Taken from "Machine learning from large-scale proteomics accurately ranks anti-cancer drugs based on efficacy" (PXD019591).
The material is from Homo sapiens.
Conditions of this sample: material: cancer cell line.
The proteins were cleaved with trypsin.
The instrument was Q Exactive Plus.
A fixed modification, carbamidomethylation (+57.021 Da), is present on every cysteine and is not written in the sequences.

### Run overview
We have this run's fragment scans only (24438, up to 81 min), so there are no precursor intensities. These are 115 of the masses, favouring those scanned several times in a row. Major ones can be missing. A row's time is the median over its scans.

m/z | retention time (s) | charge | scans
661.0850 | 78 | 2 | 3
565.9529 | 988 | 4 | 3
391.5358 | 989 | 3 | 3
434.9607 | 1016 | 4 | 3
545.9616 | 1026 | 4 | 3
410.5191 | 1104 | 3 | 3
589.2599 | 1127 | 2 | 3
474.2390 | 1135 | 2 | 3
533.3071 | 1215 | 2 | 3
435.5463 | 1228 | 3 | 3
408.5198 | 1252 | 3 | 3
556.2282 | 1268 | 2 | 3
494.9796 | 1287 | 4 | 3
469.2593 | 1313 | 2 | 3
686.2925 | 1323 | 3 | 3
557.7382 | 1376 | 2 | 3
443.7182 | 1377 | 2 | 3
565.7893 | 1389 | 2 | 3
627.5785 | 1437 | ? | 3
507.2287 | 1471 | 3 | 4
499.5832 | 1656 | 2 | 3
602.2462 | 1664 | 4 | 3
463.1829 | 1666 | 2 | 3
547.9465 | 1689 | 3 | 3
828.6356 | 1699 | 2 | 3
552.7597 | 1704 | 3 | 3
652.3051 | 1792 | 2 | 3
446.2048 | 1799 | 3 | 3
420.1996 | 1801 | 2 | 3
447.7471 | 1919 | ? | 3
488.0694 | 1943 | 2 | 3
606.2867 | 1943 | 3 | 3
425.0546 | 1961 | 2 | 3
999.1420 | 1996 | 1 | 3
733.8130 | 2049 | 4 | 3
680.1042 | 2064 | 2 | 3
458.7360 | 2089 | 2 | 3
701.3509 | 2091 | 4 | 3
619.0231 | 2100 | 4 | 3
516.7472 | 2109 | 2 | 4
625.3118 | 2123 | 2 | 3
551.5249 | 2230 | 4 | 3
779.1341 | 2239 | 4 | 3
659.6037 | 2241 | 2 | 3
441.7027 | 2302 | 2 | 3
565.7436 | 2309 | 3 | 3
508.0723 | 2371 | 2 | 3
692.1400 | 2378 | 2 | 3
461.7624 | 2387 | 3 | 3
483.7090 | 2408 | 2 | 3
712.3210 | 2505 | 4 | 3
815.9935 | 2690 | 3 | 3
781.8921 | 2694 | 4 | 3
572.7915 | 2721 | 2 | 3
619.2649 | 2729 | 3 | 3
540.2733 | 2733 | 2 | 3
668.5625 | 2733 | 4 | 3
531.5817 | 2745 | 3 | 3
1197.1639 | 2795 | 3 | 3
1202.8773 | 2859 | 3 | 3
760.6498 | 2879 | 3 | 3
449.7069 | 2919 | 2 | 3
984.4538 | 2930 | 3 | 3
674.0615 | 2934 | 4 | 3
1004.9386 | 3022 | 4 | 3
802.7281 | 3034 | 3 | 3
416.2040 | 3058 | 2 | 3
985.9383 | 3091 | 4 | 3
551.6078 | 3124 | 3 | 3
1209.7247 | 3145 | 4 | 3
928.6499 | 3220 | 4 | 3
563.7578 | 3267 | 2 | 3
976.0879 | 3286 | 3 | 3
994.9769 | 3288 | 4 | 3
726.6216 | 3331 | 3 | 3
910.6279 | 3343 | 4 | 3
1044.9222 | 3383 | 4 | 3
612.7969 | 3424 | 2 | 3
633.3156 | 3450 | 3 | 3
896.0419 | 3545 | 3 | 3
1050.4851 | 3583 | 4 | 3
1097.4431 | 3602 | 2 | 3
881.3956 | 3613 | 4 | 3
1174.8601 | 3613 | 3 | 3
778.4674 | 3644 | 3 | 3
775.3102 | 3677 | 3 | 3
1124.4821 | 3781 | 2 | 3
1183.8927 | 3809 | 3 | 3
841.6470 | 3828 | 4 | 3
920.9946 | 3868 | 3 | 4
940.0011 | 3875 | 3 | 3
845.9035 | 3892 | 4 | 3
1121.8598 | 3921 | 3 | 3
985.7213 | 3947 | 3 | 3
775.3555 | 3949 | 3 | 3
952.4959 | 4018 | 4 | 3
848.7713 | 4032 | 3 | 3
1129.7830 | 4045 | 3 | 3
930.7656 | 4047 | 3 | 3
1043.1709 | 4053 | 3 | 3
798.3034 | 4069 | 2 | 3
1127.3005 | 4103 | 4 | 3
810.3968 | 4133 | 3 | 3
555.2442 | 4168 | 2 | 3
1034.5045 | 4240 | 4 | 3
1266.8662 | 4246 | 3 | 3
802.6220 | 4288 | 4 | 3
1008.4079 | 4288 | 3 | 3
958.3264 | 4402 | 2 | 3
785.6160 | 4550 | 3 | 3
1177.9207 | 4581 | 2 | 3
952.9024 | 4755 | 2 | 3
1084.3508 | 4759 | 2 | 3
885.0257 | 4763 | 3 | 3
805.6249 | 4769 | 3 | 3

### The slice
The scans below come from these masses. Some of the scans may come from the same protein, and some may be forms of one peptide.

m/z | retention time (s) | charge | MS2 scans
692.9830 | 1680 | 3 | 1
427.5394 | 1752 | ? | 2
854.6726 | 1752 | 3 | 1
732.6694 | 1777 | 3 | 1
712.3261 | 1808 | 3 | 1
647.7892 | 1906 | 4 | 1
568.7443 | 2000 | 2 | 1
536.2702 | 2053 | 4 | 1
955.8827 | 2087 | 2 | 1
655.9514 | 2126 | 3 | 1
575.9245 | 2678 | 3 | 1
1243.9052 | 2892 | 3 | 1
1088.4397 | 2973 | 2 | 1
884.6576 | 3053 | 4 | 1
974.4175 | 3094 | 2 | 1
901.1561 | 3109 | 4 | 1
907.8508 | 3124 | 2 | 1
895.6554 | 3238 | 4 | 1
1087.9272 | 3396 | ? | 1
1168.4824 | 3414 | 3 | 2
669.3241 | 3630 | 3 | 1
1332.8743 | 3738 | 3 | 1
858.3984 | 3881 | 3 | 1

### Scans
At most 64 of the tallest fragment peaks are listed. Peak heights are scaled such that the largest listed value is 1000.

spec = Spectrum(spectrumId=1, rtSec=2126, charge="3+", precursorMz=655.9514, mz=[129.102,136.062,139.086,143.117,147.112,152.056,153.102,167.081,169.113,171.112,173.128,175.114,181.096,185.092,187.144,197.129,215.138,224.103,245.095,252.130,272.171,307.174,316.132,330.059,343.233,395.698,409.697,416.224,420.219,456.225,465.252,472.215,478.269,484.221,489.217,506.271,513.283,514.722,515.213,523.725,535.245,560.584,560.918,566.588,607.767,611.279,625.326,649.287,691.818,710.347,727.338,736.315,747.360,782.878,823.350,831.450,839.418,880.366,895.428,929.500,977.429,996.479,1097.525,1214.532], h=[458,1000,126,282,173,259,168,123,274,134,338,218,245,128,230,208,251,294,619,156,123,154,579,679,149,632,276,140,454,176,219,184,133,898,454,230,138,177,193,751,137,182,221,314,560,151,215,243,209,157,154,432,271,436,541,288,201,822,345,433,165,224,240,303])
Match: AVPM(ox)APAPAS(ph)PGSSNDSSAR (0.99)
Peak labels: a2 = 143.117; b2-H2O = 153.102; b2 = 171.112; int. PM(ox)A = 316.132; y4 = 420.219; int. PM(ox)APA = 484.221; y10++ = 489.217; y11-H3PO4++ = 523.725; y5 = 535.245; y13-H3PO4++ = 607.767; y6 = 649.287; y15-H3PO4++ = 691.818; y16-H3PO4++ = 727.338; y7 = 736.315; y8 = 823.350; y9 = 880.366; y10 = 977.429; y13-H3PO4 = 1214.532

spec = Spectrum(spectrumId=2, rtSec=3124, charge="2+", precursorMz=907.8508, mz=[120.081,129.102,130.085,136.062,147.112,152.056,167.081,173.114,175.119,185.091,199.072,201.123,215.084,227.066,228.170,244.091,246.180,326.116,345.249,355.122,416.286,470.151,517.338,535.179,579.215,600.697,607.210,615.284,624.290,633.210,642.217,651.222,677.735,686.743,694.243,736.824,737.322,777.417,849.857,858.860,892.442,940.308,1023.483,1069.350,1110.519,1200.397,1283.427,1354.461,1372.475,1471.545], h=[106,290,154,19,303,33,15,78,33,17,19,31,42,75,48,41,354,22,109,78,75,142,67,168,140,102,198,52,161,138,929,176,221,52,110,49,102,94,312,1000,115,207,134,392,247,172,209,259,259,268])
Match: (ac)-S(ph)DQDHSMDEMTAVVK (0.99)
Peak labels: y1-H2O = 129.102; y1-NH3 = 130.085; y1 = 147.112; b2-H3PO4 = 227.066; y2-H2O = 228.170; int. DQ = 244.091; y2 = 246.180; y3 = 345.249; b3-H3PO4 = 355.122; y4 = 416.286; b4-H3PO4 = 470.151; y5 = 517.338; b9-H3PO4++ = 535.179; b10-H3PO4++ = 600.697; b5-H3PO4 = 607.210; y11-H2O++ = 615.284; y11++ = 624.290; b11-H3PO4++ = 651.222; b12-H3PO4++ = 686.743; b6-H3PO4 = 694.243; y13-H2O++ = 736.824; y13-NH3++ = 737.322; y7 = 777.417; precursor-H3PO4++ = 858.860; y8 = 892.442; b8-H3PO4 = 940.308; y9 = 1023.483; b9-H3PO4 = 1069.350; y10 = 1110.519; b10-H3PO4 = 1200.397; b12-H3PO4 = 1372.475; b13-H3PO4 = 1471.545

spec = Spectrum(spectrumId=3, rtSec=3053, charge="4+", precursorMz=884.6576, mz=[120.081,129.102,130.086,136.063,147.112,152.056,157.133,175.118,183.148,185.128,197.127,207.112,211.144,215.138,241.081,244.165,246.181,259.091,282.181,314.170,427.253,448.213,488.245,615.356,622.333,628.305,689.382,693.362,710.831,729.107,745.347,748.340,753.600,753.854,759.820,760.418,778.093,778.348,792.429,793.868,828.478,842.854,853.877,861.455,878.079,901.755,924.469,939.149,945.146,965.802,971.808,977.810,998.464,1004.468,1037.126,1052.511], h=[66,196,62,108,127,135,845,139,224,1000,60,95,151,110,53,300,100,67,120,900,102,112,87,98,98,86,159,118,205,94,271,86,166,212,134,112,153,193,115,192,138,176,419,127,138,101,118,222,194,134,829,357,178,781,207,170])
Match: ALELPLAASSIPRPRT(ph)PS(ph)PESHRS(ph)PAEGSER (0.45); else ALELPLAAS(ph)SIPRPRTPS(ph)PESHRS(ph)PAEGSER (0.15); else ALELPLAASS(ph)IPRPRTPS(ph)PESHRS(ph)PAEGSER (0.15); else ALELPLAASSIPRPRT(ph)PS(ph)PES(ph)HRSPAEGSER (0.10)
Peak labels (top candidate): a2 = 157.133; y1 = 175.118; b2 = 185.128; int. PLA = 282.181; b3 = 314.170; b4 = 427.253; y4 = 448.213; y13-H3PO4++ = 710.831; y7 = 745.347; y13++ = 759.820; b16-H3PO4++ = 828.478; y15-H3PO4++ = 842.854; y27+++ = 1037.126

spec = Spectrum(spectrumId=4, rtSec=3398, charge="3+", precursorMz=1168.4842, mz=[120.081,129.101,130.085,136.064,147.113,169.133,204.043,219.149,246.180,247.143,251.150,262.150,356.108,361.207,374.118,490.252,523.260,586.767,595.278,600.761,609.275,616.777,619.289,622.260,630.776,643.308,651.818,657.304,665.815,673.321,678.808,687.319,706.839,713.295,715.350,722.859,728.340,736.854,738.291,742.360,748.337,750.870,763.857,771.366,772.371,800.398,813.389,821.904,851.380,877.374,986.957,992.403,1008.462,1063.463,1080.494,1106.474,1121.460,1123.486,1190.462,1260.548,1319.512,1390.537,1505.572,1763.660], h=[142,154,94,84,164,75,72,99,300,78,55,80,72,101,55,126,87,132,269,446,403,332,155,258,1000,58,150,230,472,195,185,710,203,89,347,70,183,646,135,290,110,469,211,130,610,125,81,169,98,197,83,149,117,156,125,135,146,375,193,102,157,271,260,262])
Match: not identified

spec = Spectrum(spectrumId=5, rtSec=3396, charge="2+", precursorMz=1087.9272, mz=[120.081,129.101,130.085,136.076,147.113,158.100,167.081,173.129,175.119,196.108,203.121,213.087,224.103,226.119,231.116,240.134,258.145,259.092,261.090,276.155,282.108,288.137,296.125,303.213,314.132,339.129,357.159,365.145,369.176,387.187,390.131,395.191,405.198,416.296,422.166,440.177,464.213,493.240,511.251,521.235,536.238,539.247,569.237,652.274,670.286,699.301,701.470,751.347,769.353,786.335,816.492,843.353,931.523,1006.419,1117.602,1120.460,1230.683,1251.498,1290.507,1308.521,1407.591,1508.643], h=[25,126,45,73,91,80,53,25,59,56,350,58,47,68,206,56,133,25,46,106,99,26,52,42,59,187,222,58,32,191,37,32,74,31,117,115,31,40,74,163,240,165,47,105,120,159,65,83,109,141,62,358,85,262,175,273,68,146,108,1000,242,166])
Match: MVGS(ph)PDTVGMNYGSYMEEK (0.99)
Peak labels: y1-H2O = 129.101; y1-NH3 = 130.085; imm(Y) = 136.076; y1 = 147.113; a2 = 203.121; int. PD = 213.087; b2 = 231.116; y2-H2O = 258.145; int. EE = 259.092; int. ME = 261.090; y2 = 276.155; b3 = 288.137; int. PDT-H2O = 296.125; int. PDT = 314.132; b4-H3PO4 = 357.159; y3-H2O = 387.187; int. MEE = 390.131; y3 = 405.198; int. NYGS = 422.166; y4 = 536.238; b6-H3PO4 = 569.237; b7-H3PO4 = 670.286; y5 = 699.301; b8-H3PO4 = 769.353; y6 = 786.335; y7 = 843.353; y8 = 1006.419; y9 = 1120.460; y10 = 1251.498; y11-H2O = 1290.507; y11 = 1308.521; y12 = 1407.591; y13 = 1508.643

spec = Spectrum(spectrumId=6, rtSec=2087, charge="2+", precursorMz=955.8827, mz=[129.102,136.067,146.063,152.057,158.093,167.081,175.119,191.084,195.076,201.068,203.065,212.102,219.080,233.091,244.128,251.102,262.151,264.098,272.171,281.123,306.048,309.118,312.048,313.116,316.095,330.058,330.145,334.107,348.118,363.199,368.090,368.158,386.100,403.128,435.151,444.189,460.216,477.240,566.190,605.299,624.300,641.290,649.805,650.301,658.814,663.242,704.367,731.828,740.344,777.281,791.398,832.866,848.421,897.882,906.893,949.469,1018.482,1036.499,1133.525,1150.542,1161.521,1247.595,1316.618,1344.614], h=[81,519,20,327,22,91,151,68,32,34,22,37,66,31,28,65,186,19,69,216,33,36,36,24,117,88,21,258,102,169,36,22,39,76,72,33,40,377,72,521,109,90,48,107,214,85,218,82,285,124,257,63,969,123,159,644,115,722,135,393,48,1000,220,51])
Match: MSDYS(ph)PNSTGSVQNTSR (0.99)
Peak labels: y1-NH3 = 158.093; y1 = 175.119; a2 = 191.084; b2-H2O = 201.068; int. SD = 203.065; int. PN = 212.102; b2 = 219.080; int. GSV = 244.128; y2 = 262.151; b3-H2O = 316.095; b3 = 334.107; y3 = 363.199; y4-NH3 = 460.216; y4 = 477.240; b5-H3PO4 = 566.190; y5 = 605.299; y12++ = 624.300; y13-H3PO4++ = 658.814; b6-H3PO4 = 663.242; y6 = 704.367; y14-H3PO4++ = 740.344; b7-H3PO4 = 777.281; y7 = 791.398; y8 = 848.421; precursor-H3PO4++ = 906.893; y9 = 949.469; y10-H2O = 1018.482; y10 = 1036.499; y11-NH3 = 1133.525; y11 = 1150.542; y12 = 1247.595; y13-H3PO4 = 1316.618

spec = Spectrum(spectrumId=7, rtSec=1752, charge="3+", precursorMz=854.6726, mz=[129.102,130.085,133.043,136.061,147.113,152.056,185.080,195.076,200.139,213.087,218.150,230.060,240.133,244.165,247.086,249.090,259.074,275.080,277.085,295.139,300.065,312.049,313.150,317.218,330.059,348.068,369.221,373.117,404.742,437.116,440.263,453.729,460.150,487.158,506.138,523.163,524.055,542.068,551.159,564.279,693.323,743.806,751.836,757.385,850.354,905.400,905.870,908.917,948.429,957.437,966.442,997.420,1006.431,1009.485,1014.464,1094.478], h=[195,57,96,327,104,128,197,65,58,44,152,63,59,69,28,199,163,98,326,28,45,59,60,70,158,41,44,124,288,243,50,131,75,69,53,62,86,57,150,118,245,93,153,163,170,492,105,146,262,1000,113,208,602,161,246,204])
Match: M(ox)ECNPSQVNGSRNS(ph)PDECSVAK (0.75); else M(ox)ECNPSQVNGS(ph)RNSPDECSVAK (0.20)
Peak labels (top candidate): y1-H2O = 129.102; y1-NH3 = 130.085; imm(C(cam)) = 133.043; y1 = 147.113; y2-H2O = 200.139; b2-CH4SO = 213.087; y2 = 218.150; int. CN-CO = 247.086; a2 = 249.090; b2-H2O = 259.074; int. CN = 275.080; b2 = 277.085; int. PSQ-H2O = 295.139; int. PSQ = 313.150; y3 = 317.218; b3-CH4SO = 373.117; b3 = 437.116; b4-CH4SO = 487.158; a4 = 523.163; b4 = 551.159; y5 = 564.279; y6 = 693.323; y13++ = 743.806; y14-H3PO4++ = 751.836; y15++ = 850.354; y8 = 905.400; y16-NH3++ = 905.870; y17-H3PO4++ = 908.917; y18-H3PO4++ = 957.437; y18-H2O++ = 997.420; y18++ = 1006.431; y19-H3PO4++ = 1014.464; y20-H3PO4++ = 1094.478

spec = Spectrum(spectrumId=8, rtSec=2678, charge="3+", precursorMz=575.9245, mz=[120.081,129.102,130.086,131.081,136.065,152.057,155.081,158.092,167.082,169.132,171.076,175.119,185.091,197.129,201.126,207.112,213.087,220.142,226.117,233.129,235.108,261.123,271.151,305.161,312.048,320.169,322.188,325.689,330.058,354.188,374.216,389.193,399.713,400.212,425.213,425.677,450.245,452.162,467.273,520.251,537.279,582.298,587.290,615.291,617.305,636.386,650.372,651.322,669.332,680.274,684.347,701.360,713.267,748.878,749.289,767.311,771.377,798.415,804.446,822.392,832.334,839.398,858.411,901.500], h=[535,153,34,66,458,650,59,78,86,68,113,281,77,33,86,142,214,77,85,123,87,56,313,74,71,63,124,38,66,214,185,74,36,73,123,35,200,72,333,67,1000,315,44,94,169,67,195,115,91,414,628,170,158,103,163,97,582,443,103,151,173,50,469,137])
Match: RNT(ph)IDSTSSFSQFR (0.99)
Peak labels: imm(F) = 120.081; y1-NH3 = 158.092; y1 = 175.119; int. SF-CO = 207.112; int. SF = 235.108; b2 = 271.151; y2-NH3 = 305.161; y2 = 322.188; b3-H3PO4 = 354.188; b7-H2O++ = 425.677; y3 = 450.245; b3 = 452.162; b4-H3PO4 = 467.273; y4-NH3 = 520.251; y4 = 537.279; b5-H3PO4 = 582.298; b6-H3PO4 = 669.332; b5 = 680.274; y5 = 684.347; b6-H2O = 749.289; b6 = 767.311; y6 = 771.377; y7 = 858.411

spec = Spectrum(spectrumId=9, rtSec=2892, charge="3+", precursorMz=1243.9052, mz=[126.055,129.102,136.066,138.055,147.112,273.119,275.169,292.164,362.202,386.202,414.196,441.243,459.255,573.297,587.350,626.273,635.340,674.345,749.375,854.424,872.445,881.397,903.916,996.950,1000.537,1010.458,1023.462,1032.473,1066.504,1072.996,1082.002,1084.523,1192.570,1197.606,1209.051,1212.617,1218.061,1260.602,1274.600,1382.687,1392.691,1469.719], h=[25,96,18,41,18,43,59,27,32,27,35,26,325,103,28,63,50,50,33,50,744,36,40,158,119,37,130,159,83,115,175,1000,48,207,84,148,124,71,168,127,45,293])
Match: KYTLENKEEGSLS(ph)DTEADAVSGQLPDPTTNPSAGK (0.60); else KYTLENKEEGSLSDT(ph)EADAVSGQLPDPTTNPSAGK (0.25); else KYTLENKEEGS(ph)LSDTEADAVSGQLPDPTTNPSAGK (0.10)
Peak labels (top candidate): y1-H2O = 129.102; y1 = 147.112; int. SGQ = 273.119; y3 = 275.169; b2 = 292.164; y4 = 362.202; int. SGQL = 386.202; int. PTTN = 414.196; y5-H2O = 441.243; y5 = 459.255; y6 = 573.297; int. PDPTTN = 626.273; b5 = 635.340; y7 = 674.345; b6 = 749.375; y9 = 872.445; b16-H3PO4++ = 903.916; b18-H3PO4++ = 996.950; b19-H3PO4++ = 1032.473; y11-H2O = 1066.504; b20-H3PO4++ = 1082.002; y11 = 1084.523; b10 = 1192.570; y12 = 1197.606; b23-H3PO4++ = 1218.061; b24-H3PO4++ = 1274.600; y14 = 1382.687; b12 = 1392.691; y15 = 1469.719

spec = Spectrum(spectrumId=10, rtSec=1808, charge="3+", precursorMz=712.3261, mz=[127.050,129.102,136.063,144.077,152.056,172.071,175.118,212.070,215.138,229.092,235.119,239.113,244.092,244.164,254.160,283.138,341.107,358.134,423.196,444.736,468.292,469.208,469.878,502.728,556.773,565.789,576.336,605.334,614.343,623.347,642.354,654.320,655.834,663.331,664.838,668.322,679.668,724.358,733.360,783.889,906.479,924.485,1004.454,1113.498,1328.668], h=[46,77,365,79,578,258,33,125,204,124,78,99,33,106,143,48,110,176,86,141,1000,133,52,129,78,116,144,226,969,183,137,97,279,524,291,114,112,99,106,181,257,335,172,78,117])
Match: NGGELTHPTHSPGQSS(ph)PRPV (0.50); else NGGELTHPTHS(ph)PGQSSPRPV (0.40)
Peak labels (top candidate): a2 = 144.077; b2 = 172.071; y2 = 215.138; b3 = 229.092; int. HP = 235.119; int. TH = 239.113; int. GGE = 244.092; int. PR = 254.160; int. PGQ = 283.138; b4-NH3 = 341.107; b4 = 358.134; int. PTHS = 423.196; y4 = 468.292; y9++ = 502.728; y11-H3PO4++ = 565.789; y13-H3PO4++ = 664.838; precursor-H3PO4+++ = 679.668; y14-H3PO4++ = 733.360; y15-H3PO4++ = 783.889; y9-H3PO4 = 906.479; y9 = 1004.454; b11-H2O = 1113.498; y13-H3PO4 = 1328.668

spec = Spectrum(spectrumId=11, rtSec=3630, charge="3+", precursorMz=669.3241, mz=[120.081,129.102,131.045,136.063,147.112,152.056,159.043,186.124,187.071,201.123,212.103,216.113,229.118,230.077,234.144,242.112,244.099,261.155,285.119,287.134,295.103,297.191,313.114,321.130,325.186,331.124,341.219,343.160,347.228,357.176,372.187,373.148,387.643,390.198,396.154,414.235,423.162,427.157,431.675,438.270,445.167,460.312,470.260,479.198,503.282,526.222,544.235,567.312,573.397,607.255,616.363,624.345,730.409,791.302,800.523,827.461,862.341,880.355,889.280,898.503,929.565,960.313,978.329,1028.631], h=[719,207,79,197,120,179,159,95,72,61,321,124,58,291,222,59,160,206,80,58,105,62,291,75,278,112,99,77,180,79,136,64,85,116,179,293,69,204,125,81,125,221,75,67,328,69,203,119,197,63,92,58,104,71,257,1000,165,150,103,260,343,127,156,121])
Match: S(ph)NHSAQDSAVENLLLLSK (0.70); else SNHS(ph)AQDSAVENLLLLSK (0.30)
Peak labels (top candidate): y1-H2O = 129.102; y1 = 147.112; y2 = 234.144; int. SAQ = 287.134; int. QDS-H2O = 313.114; b3-H3PO4 = 321.130; int. QDS = 331.124; int. NLL = 341.219; int. VEN = 343.160; y3 = 347.228; int. ENL = 357.176; y4 = 460.312; int. ENLL = 470.260; b5-H3PO4 = 479.198; y5 = 573.397; b6-H3PO4 = 607.255; y7 = 800.523; b9-H3PO4 = 880.355; b8-H2O = 889.280; y8 = 929.565; b9-H2O = 960.313; b9 = 978.329; y9 = 1028.631

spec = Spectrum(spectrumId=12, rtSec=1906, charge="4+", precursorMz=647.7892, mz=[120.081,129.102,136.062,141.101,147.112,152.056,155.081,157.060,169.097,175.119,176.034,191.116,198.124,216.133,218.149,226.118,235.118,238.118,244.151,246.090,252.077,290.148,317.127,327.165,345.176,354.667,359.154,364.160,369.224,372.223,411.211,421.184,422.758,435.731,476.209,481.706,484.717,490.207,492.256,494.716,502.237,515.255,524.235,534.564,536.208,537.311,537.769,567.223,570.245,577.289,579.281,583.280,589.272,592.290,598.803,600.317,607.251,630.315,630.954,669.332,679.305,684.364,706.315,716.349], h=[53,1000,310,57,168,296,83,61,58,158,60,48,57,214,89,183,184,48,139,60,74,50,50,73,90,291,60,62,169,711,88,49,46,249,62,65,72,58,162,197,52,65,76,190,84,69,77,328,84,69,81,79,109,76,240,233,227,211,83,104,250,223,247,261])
Match: SKEPHELVGSS(ph)PHREAS(ph)PMPGAK (0.85); else SKEPHELVGS(ph)SPHREAS(ph)PMPGAK (0.15)
Peak labels (top candidate): y1-H2O = 129.102; y1 = 147.112; b2-H2O = 198.124; b2 = 216.133; y2 = 218.149; int. PGA = 226.118; b5++ = 290.148; b3-H2O = 327.165; b3 = 345.176; b6++ = 354.667; int. EPH = 364.160; y4 = 372.223; b7++ = 411.211; int. KEPH = 492.256; b5 = 579.281; y6 = 600.317; y12-H3PO4++ = 630.315; y7-H3PO4 = 669.332; y12++ = 679.305

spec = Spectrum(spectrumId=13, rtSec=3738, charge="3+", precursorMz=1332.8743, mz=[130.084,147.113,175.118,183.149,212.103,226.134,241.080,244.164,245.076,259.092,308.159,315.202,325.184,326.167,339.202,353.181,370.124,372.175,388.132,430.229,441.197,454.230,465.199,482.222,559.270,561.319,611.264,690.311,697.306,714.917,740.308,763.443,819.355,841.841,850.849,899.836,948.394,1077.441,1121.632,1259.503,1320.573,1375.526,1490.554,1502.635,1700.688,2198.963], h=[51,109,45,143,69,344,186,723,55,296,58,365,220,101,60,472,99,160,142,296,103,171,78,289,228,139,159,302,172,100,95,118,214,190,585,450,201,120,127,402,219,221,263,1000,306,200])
Match: (pyro)-QQLEEEEENFSRPQIDENPLDDNS(ph)EEEMEDAPK (0.99)
Peak labels: y1-NH3 = 130.084; y1 = 147.113; a2 = 212.103; int. EE-H2O = 241.080; y2 = 244.164; int. DE = 245.076; int. EE = 259.092; y3 = 315.202; a3 = 325.184; int. PQI = 339.202; b3 = 353.181; int. EEE-H2O = 370.124; int. LEE = 372.175; int. EEE = 388.132; y4 = 430.229; int. PLDD = 441.197; a4 = 454.230; b4-NH3 = 465.199; b4 = 482.222; y5 = 559.270; b5 = 611.264; y6 = 690.311; b6 = 740.308; y7 = 819.355; y15-H3PO4++ = 850.849; y15++ = 899.836; y8 = 948.394; y9 = 1077.441; b10 = 1259.503; y23-H3PO4++ = 1320.573; y12-H3PO4 = 1375.526; y13-H3PO4 = 1490.554; b12 = 1502.635; y15-H3PO4 = 1700.688; b18 = 2198.963

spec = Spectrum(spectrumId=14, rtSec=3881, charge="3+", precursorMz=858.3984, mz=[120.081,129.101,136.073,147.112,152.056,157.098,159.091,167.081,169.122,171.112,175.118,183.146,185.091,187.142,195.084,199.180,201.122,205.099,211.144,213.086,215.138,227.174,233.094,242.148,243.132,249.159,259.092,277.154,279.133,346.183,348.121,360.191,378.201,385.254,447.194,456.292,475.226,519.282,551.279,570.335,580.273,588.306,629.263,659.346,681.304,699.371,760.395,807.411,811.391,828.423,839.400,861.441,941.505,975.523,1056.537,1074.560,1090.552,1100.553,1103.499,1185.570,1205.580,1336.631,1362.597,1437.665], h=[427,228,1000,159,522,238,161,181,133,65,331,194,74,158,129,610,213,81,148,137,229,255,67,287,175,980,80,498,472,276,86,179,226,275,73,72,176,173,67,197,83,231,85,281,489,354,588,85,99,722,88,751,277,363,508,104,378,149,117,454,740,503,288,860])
Match: LIS(ph)QRSS(ph)LETLEDIEENAPLR (0.25); else LISQRS(ph)S(ph)LETLEDIEENAPLR (0.25); else LIS(ph)QRS(ph)SLETLEDIEENAPLR (0.15); else LISQRSS(ph)LET(ph)LEDIEENAPLR (0.15)
Peak labels (top candidate): y1 = 175.118; a2 = 199.180; b2 = 227.174; y5-NH3++ = 277.154; y3 = 385.254; y4 = 456.292; y5 = 570.335; b10-H2O++ = 629.263; y6 = 699.371; y7-NH3 = 811.391; y7 = 828.423; y8 = 941.505; y9 = 1056.537; y10 = 1185.570
Probably mixed in: YLTMDDLTTALEGNR (2+, m/z 856.91): y3 = 346.183; b3 = 378.201; y4 = 475.226; y5 = 588.306; y6 = 659.346; y7 = 760.395; y8 = 861.441

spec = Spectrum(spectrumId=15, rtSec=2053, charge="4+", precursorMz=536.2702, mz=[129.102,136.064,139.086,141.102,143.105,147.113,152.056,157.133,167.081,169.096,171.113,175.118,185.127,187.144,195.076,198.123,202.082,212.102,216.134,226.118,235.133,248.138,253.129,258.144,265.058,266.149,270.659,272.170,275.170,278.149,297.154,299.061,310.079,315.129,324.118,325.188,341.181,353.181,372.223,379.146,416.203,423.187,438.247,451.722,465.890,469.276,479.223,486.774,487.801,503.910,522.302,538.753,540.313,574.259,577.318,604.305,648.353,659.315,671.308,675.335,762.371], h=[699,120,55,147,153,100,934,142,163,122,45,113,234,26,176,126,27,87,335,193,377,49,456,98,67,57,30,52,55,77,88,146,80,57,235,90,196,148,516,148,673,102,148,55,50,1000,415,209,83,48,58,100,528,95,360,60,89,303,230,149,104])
Match: SKPS(ph)PQKDQALGDGIAPPQK (0.80); else S(ph)KPSPQKDQALGDGIAPPQK (0.10)
Peak labels (top candidate): y1-H2O = 129.102; y1 = 147.113; b2-H2O = 198.123; b2 = 216.134; y2-NH3 = 258.144; int. APP = 266.149; y5++ = 270.659; y2 = 275.170; int. DQA = 315.129; y3 = 372.223; y4 = 469.276; y5 = 540.313; b10++ = 574.259; b12++ = 659.315

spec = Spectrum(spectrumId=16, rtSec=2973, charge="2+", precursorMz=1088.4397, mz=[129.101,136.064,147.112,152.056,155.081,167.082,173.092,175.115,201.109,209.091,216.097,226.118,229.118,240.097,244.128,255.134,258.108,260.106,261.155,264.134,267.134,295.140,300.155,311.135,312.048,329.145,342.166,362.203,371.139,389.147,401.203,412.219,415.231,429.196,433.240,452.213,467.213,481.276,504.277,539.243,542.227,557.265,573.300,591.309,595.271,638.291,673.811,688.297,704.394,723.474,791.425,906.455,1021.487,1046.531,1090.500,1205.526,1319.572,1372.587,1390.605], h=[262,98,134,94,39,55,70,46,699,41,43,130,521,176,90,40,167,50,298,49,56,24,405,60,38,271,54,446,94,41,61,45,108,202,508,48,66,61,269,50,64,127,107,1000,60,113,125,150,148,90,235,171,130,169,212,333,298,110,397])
Match: DLAEQMANDS(ph)DDSISAATNK (0.99)
Peak labels: y1-H2O = 129.101; y1 = 147.112; int. AT-H2O = 155.081; int. AT = 173.092; int. TN = 216.097; b2 = 229.118; int. EQ-H2O = 240.097; y2-NH3 = 244.128; int. EQ = 258.108; int. QM = 260.106; y2 = 261.155; b3 = 300.155; int. AEQ-H2O = 311.135; int. AEQ = 329.145; y3 = 362.203; int. EQM-H2O = 371.139; int. EQM = 389.147; a4 = 401.203; y4-H2O = 415.231; b4 = 429.196; y4 = 433.240; y5 = 504.277; b5-H2O = 539.243; y6-H2O = 573.300; y6 = 591.309; b6 = 688.297; y7 = 704.394; y8 = 791.425; y9 = 906.455; y10 = 1021.487; y11-H3PO4 = 1090.500; y12-H3PO4 = 1205.526; y13-H3PO4 = 1319.572; y14-H3PO4 = 1390.605

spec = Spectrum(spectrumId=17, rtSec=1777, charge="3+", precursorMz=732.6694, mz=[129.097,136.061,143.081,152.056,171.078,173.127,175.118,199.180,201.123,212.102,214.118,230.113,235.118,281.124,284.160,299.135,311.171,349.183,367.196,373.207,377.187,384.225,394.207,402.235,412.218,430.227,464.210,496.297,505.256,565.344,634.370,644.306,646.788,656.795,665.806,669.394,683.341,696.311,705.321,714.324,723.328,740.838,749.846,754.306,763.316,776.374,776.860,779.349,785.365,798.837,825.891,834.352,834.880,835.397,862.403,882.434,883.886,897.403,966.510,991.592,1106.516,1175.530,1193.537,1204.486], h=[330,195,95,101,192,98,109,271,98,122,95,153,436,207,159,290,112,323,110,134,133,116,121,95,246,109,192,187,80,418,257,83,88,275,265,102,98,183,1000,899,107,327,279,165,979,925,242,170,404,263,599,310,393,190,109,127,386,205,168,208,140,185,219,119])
Match: GATSLVAAPHSSSSS(ph)PSKDSSR (0.50); else GATSLVAAPHSSSSSPS(ph)KDSSR (0.20); else GATSLVAAPHSSSS(ph)SPSKDSSR (0.15); else GATSLVAAPHSSS(ph)SSPSKDSSR (0.05)
Peak labels (top candidate): y1 = 175.118; b3-H2O = 212.102; b3 = 230.113; b4-H2O = 299.135; y3 = 349.183; int. ATSL = 373.207; a5 = 402.235; b5-H2O = 412.218; b5 = 430.227; y4 = 464.210; y13-H3PO4++ = 665.806; y14-H3PO4++ = 714.324; y15-H3PO4++ = 749.846; y14-H2O++ = 754.306; y14++ = 763.316; y16-H3PO4++ = 785.365; y15++ = 798.837; y16++ = 834.352; y17++ = 883.886; y11-H3PO4 = 1106.516; y12-H3PO4 = 1193.537; y11 = 1204.486

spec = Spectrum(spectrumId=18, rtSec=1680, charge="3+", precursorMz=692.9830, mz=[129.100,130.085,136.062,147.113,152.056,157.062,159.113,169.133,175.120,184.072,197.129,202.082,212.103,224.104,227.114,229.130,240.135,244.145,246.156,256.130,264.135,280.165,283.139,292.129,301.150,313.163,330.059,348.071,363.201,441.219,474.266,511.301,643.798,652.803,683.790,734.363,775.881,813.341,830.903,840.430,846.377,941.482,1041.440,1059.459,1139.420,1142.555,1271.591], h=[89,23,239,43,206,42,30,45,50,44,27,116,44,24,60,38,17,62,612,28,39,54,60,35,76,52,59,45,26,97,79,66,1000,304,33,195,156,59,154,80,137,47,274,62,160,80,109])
Match: NSVQT(ph)PVENSTNSQHQVK (0.99)
Peak labels: y1-NH3 = 130.085; y1 = 147.113; b2-H2O = 184.072; b2 = 202.082; b3-H2O = 283.139; b3 = 301.150; y4 = 511.301; y13++ = 734.363; y14-H3PO4++ = 775.881; y7 = 840.430; y8 = 941.482; y10 = 1142.555; y11 = 1271.591

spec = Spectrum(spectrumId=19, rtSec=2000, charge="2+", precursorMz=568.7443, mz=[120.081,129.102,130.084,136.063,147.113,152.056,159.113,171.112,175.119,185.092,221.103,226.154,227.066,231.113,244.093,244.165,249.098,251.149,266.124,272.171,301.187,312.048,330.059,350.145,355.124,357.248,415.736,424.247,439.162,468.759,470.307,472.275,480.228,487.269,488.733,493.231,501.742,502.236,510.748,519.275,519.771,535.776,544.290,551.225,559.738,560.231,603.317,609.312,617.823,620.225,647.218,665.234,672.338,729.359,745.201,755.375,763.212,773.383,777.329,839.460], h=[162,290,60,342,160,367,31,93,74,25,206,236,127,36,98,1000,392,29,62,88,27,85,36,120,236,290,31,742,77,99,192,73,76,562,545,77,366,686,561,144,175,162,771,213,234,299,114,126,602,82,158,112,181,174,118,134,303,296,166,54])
Match: QHTS(ph)MDLPK (0.98)
Peak labels: y1-H2O = 129.102; y1-NH3 = 130.084; y1 = 147.113; y2-H2O = 226.154; y2 = 244.165; b2-NH3 = 249.098; b2 = 266.124; b3-NH3 = 350.145; y3 = 357.248; y4 = 472.275; precursor-H2O++ = 559.738; precursor-NH3++ = 560.231; y5 = 603.317; y6-H3PO4 = 672.338; b6-NH3 = 763.212; y7-H3PO4 = 773.383

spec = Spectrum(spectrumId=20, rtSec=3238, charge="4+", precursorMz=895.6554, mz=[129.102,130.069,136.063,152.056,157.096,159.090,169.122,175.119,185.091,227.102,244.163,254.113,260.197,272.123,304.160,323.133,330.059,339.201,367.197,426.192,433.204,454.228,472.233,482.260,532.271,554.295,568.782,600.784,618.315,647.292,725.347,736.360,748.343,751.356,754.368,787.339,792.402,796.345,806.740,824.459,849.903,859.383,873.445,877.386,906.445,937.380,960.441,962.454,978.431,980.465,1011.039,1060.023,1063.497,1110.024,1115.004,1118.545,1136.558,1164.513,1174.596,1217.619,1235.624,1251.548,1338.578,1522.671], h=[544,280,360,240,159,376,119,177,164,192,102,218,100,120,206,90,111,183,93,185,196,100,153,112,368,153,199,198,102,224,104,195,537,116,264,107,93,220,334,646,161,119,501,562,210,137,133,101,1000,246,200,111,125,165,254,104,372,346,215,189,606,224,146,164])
Match: EAKPGAAEPEVGVPSSLSPSS(ph)PSSSWTETDVEER (0.90)
Peak labels: int. VG-CO = 129.102; int. VG = 157.096; imm(W) = 159.090; y1 = 175.119; int. PS = 185.091; int. EP = 227.102; int. AAE-H2O = 254.113; int. AAE = 272.123; y2 = 304.160; y3 = 433.204; int. PEVGV = 482.260; y4 = 532.271; b6 = 554.295; b12++ = 568.782; b13++ = 618.315; y5 = 647.292; b8-H2O = 736.360; y6 = 748.343; b8 = 754.368; y14-H3PO4++ = 796.345; y7-H2O = 859.383; y7 = 877.386; y16++ = 937.380; b10-H2O = 962.454; y8 = 978.431; b10 = 980.465; b12-H2O = 1118.545; b12 = 1136.558; y9 = 1164.513; b13-H2O = 1217.619; b13 = 1235.624; y10 = 1251.548; y11 = 1338.578; y13 = 1522.671

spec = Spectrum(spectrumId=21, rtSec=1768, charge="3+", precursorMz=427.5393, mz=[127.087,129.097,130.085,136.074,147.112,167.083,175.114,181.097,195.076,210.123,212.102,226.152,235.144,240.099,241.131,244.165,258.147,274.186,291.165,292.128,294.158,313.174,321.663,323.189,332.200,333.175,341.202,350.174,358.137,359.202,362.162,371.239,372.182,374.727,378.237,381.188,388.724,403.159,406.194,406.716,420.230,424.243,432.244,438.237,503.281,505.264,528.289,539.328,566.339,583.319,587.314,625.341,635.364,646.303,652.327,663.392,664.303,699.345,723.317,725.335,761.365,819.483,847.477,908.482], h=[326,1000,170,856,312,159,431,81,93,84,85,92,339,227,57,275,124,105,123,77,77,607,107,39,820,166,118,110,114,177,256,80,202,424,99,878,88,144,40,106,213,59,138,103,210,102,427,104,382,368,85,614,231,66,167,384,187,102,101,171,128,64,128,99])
Match: no peptide assigned

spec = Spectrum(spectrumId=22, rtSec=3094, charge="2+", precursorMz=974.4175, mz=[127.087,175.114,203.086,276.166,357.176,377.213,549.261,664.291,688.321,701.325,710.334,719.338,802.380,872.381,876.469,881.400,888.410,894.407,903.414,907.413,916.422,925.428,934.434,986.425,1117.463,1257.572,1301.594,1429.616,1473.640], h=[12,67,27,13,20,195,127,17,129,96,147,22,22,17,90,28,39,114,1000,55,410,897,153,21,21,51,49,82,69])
Match: AMLDQLMGTS(ph)RDGDTTR (0.45); else AMLDQLMGT(ph)SRDGDTTR (0.45)
Peak labels (top candidate): b2 = 203.086; y2 = 276.166; int. LDQ = 357.176; y3 = 377.213; y5 = 549.261; y6 = 664.291; y13-H3PO4++ = 710.334; y7-H2O = 802.380; precursor-H3PO4++ = 925.428; b12-H3PO4 = 1301.594; b14-H3PO4 = 1473.640

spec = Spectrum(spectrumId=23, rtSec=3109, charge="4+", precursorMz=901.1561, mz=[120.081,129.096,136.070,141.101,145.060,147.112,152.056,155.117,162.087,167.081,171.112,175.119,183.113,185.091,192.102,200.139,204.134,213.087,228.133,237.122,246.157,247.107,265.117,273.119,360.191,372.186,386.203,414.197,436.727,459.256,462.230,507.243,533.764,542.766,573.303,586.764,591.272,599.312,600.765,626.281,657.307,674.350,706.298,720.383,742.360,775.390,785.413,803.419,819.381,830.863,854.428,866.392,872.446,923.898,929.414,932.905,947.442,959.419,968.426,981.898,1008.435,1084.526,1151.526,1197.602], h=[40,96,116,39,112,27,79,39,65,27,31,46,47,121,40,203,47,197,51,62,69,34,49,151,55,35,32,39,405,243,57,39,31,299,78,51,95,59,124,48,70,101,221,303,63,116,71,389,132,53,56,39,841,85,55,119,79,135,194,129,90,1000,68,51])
Match: YTLENKEEGSLS(ph)DTEADAVSGQLPDPTTNPSAGK (0.55); else YTLENKEEGSLSDT(ph)EADAVSGQLPDPTTNPSAGK (0.25); else YTLENKEEGS(ph)LSDTEADAVSGQLPDPTTNPSAGK (0.05)
Peak labels (top candidate): int. GS = 145.060; y1 = 147.112; int. PS-H2O = 167.081; int. AV = 171.112; int. PS = 185.091; y2 = 204.134; int. PD = 213.087; a2 = 237.122; b2-H2O = 247.107; b2 = 265.117; int. SGQ = 273.119; b3-H2O = 360.191; int. ENK = 372.186; int. SGQL = 386.203; int. PTTN = 414.197; y9++ = 436.727; y5 = 459.256; b4 = 507.243; y11-H2O++ = 533.764; y11++ = 542.766; y6 = 573.303; y12++ = 599.312; int. PDPTTN = 626.281; y7 = 674.350; y8 = 775.390; y9-H2O = 854.428; y9 = 872.446; b17-H3PO4++ = 932.905; b18-H3PO4++ = 968.426; b17++ = 981.898; y11 = 1084.526; b10 = 1151.526; y12 = 1197.602

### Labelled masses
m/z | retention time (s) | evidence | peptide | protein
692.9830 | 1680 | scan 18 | NSVQT(ph)PVENSTNSQHQVK | DDX20
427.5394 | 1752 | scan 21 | unlabelled | -
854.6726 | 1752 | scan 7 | M(ox)ECNPSQVNGSRNS(ph)PDECSVAK (site uncertain) | ERG
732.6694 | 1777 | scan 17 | GATSLVAAPHSSSSS(ph)PSKDSSR (site uncertain) | GAPVD1
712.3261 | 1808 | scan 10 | NGGELTHPTHSPGQSS(ph)PRPV (site uncertain) | USP42
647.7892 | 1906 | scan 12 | SKEPHELVGSS(ph)PHREAS(ph)PMPGAK (site uncertain) | GON4L
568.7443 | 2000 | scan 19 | QHTS(ph)MDLPK | RBM10
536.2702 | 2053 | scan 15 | SKPS(ph)PQKDQALGDGIAPPQK (site uncertain) | USP42
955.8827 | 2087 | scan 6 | MSDYS(ph)PNSTGSVQNTSR | TATDN2
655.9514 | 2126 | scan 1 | AVPM(ox)APAPAS(ph)PGSSNDSSAR | MAP1S
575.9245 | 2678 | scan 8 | RNT(ph)IDSTSSFSQFR | CABLES1
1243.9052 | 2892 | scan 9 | KYTLENKEEGSLS(ph)DTEADAVSGQLPDPTTNPSAGK (site uncertain) | LRRC47
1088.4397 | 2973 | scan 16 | DLAEQMANDS(ph)DDSISAATNK | MRE11
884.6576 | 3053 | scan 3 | ALELPLAASSIPRPRT(ph)PS(ph)PESHRS(ph)PAEGSER (site uncertain) | MAP1S
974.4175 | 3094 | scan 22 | AMLDQLMGTS(ph)RDGDTTR (site uncertain) | LUC7L2
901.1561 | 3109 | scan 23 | YTLENKEEGSLS(ph)DTEADAVSGQLPDPTTNPSAGK (site uncertain) | LRRC47
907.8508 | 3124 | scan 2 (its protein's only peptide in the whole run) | (ac)-S(ph)DQDHSMDEMTAVVK | SP1 (rests on one peptide)
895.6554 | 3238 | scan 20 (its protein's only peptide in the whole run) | EAKPGAAEPEVGVPSSLSPSS(ph)PSSSWTETDVEER | PDE12 (rests on one peptide)
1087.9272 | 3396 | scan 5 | MVGS(ph)PDTVGMNYGSYMEEK | ERG
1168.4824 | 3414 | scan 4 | unlabelled | -
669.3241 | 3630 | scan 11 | S(ph)NHSAQDSAVENLLLLSK (site uncertain) | IKZF1
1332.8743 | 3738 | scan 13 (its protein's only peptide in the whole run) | (pyro)-QQLEEEEENFSRPQIDENPLDDNS(ph)EEEMEDAPK | DNAJC21 (rests on one peptide)
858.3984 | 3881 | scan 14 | LIS(ph)QRSS(ph)LETLEDIEENAPLR (only a guess) | CABLES1, if the peptide is right

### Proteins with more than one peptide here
- Scans 1 and 3: 2 peptides of Microtubule-associated protein 1S (MAP1S, Q66K74). These scans cover residues 623-653 and 750-769 of its 1059 residues.
- Scans 5 and 7: 2 peptides of Transcriptional regulator ERG (ERG, P11308). These scans cover residues 68-89 and 93-111 of its 479 residues.
- Scans 9 and 23: 2 peptides of Leucine-rich repeat-containing protein 47 (LRRC47, Q8N1G4). These scans cover residues 508-542 of its 583 residues.
- Scans 10 and 15: 2 peptides of Ubiquitin carboxyl-terminal hydrolase 42 (USP42, Q9H9J4). These scans cover residues 72-91 and 417-436 of its 1324 residues.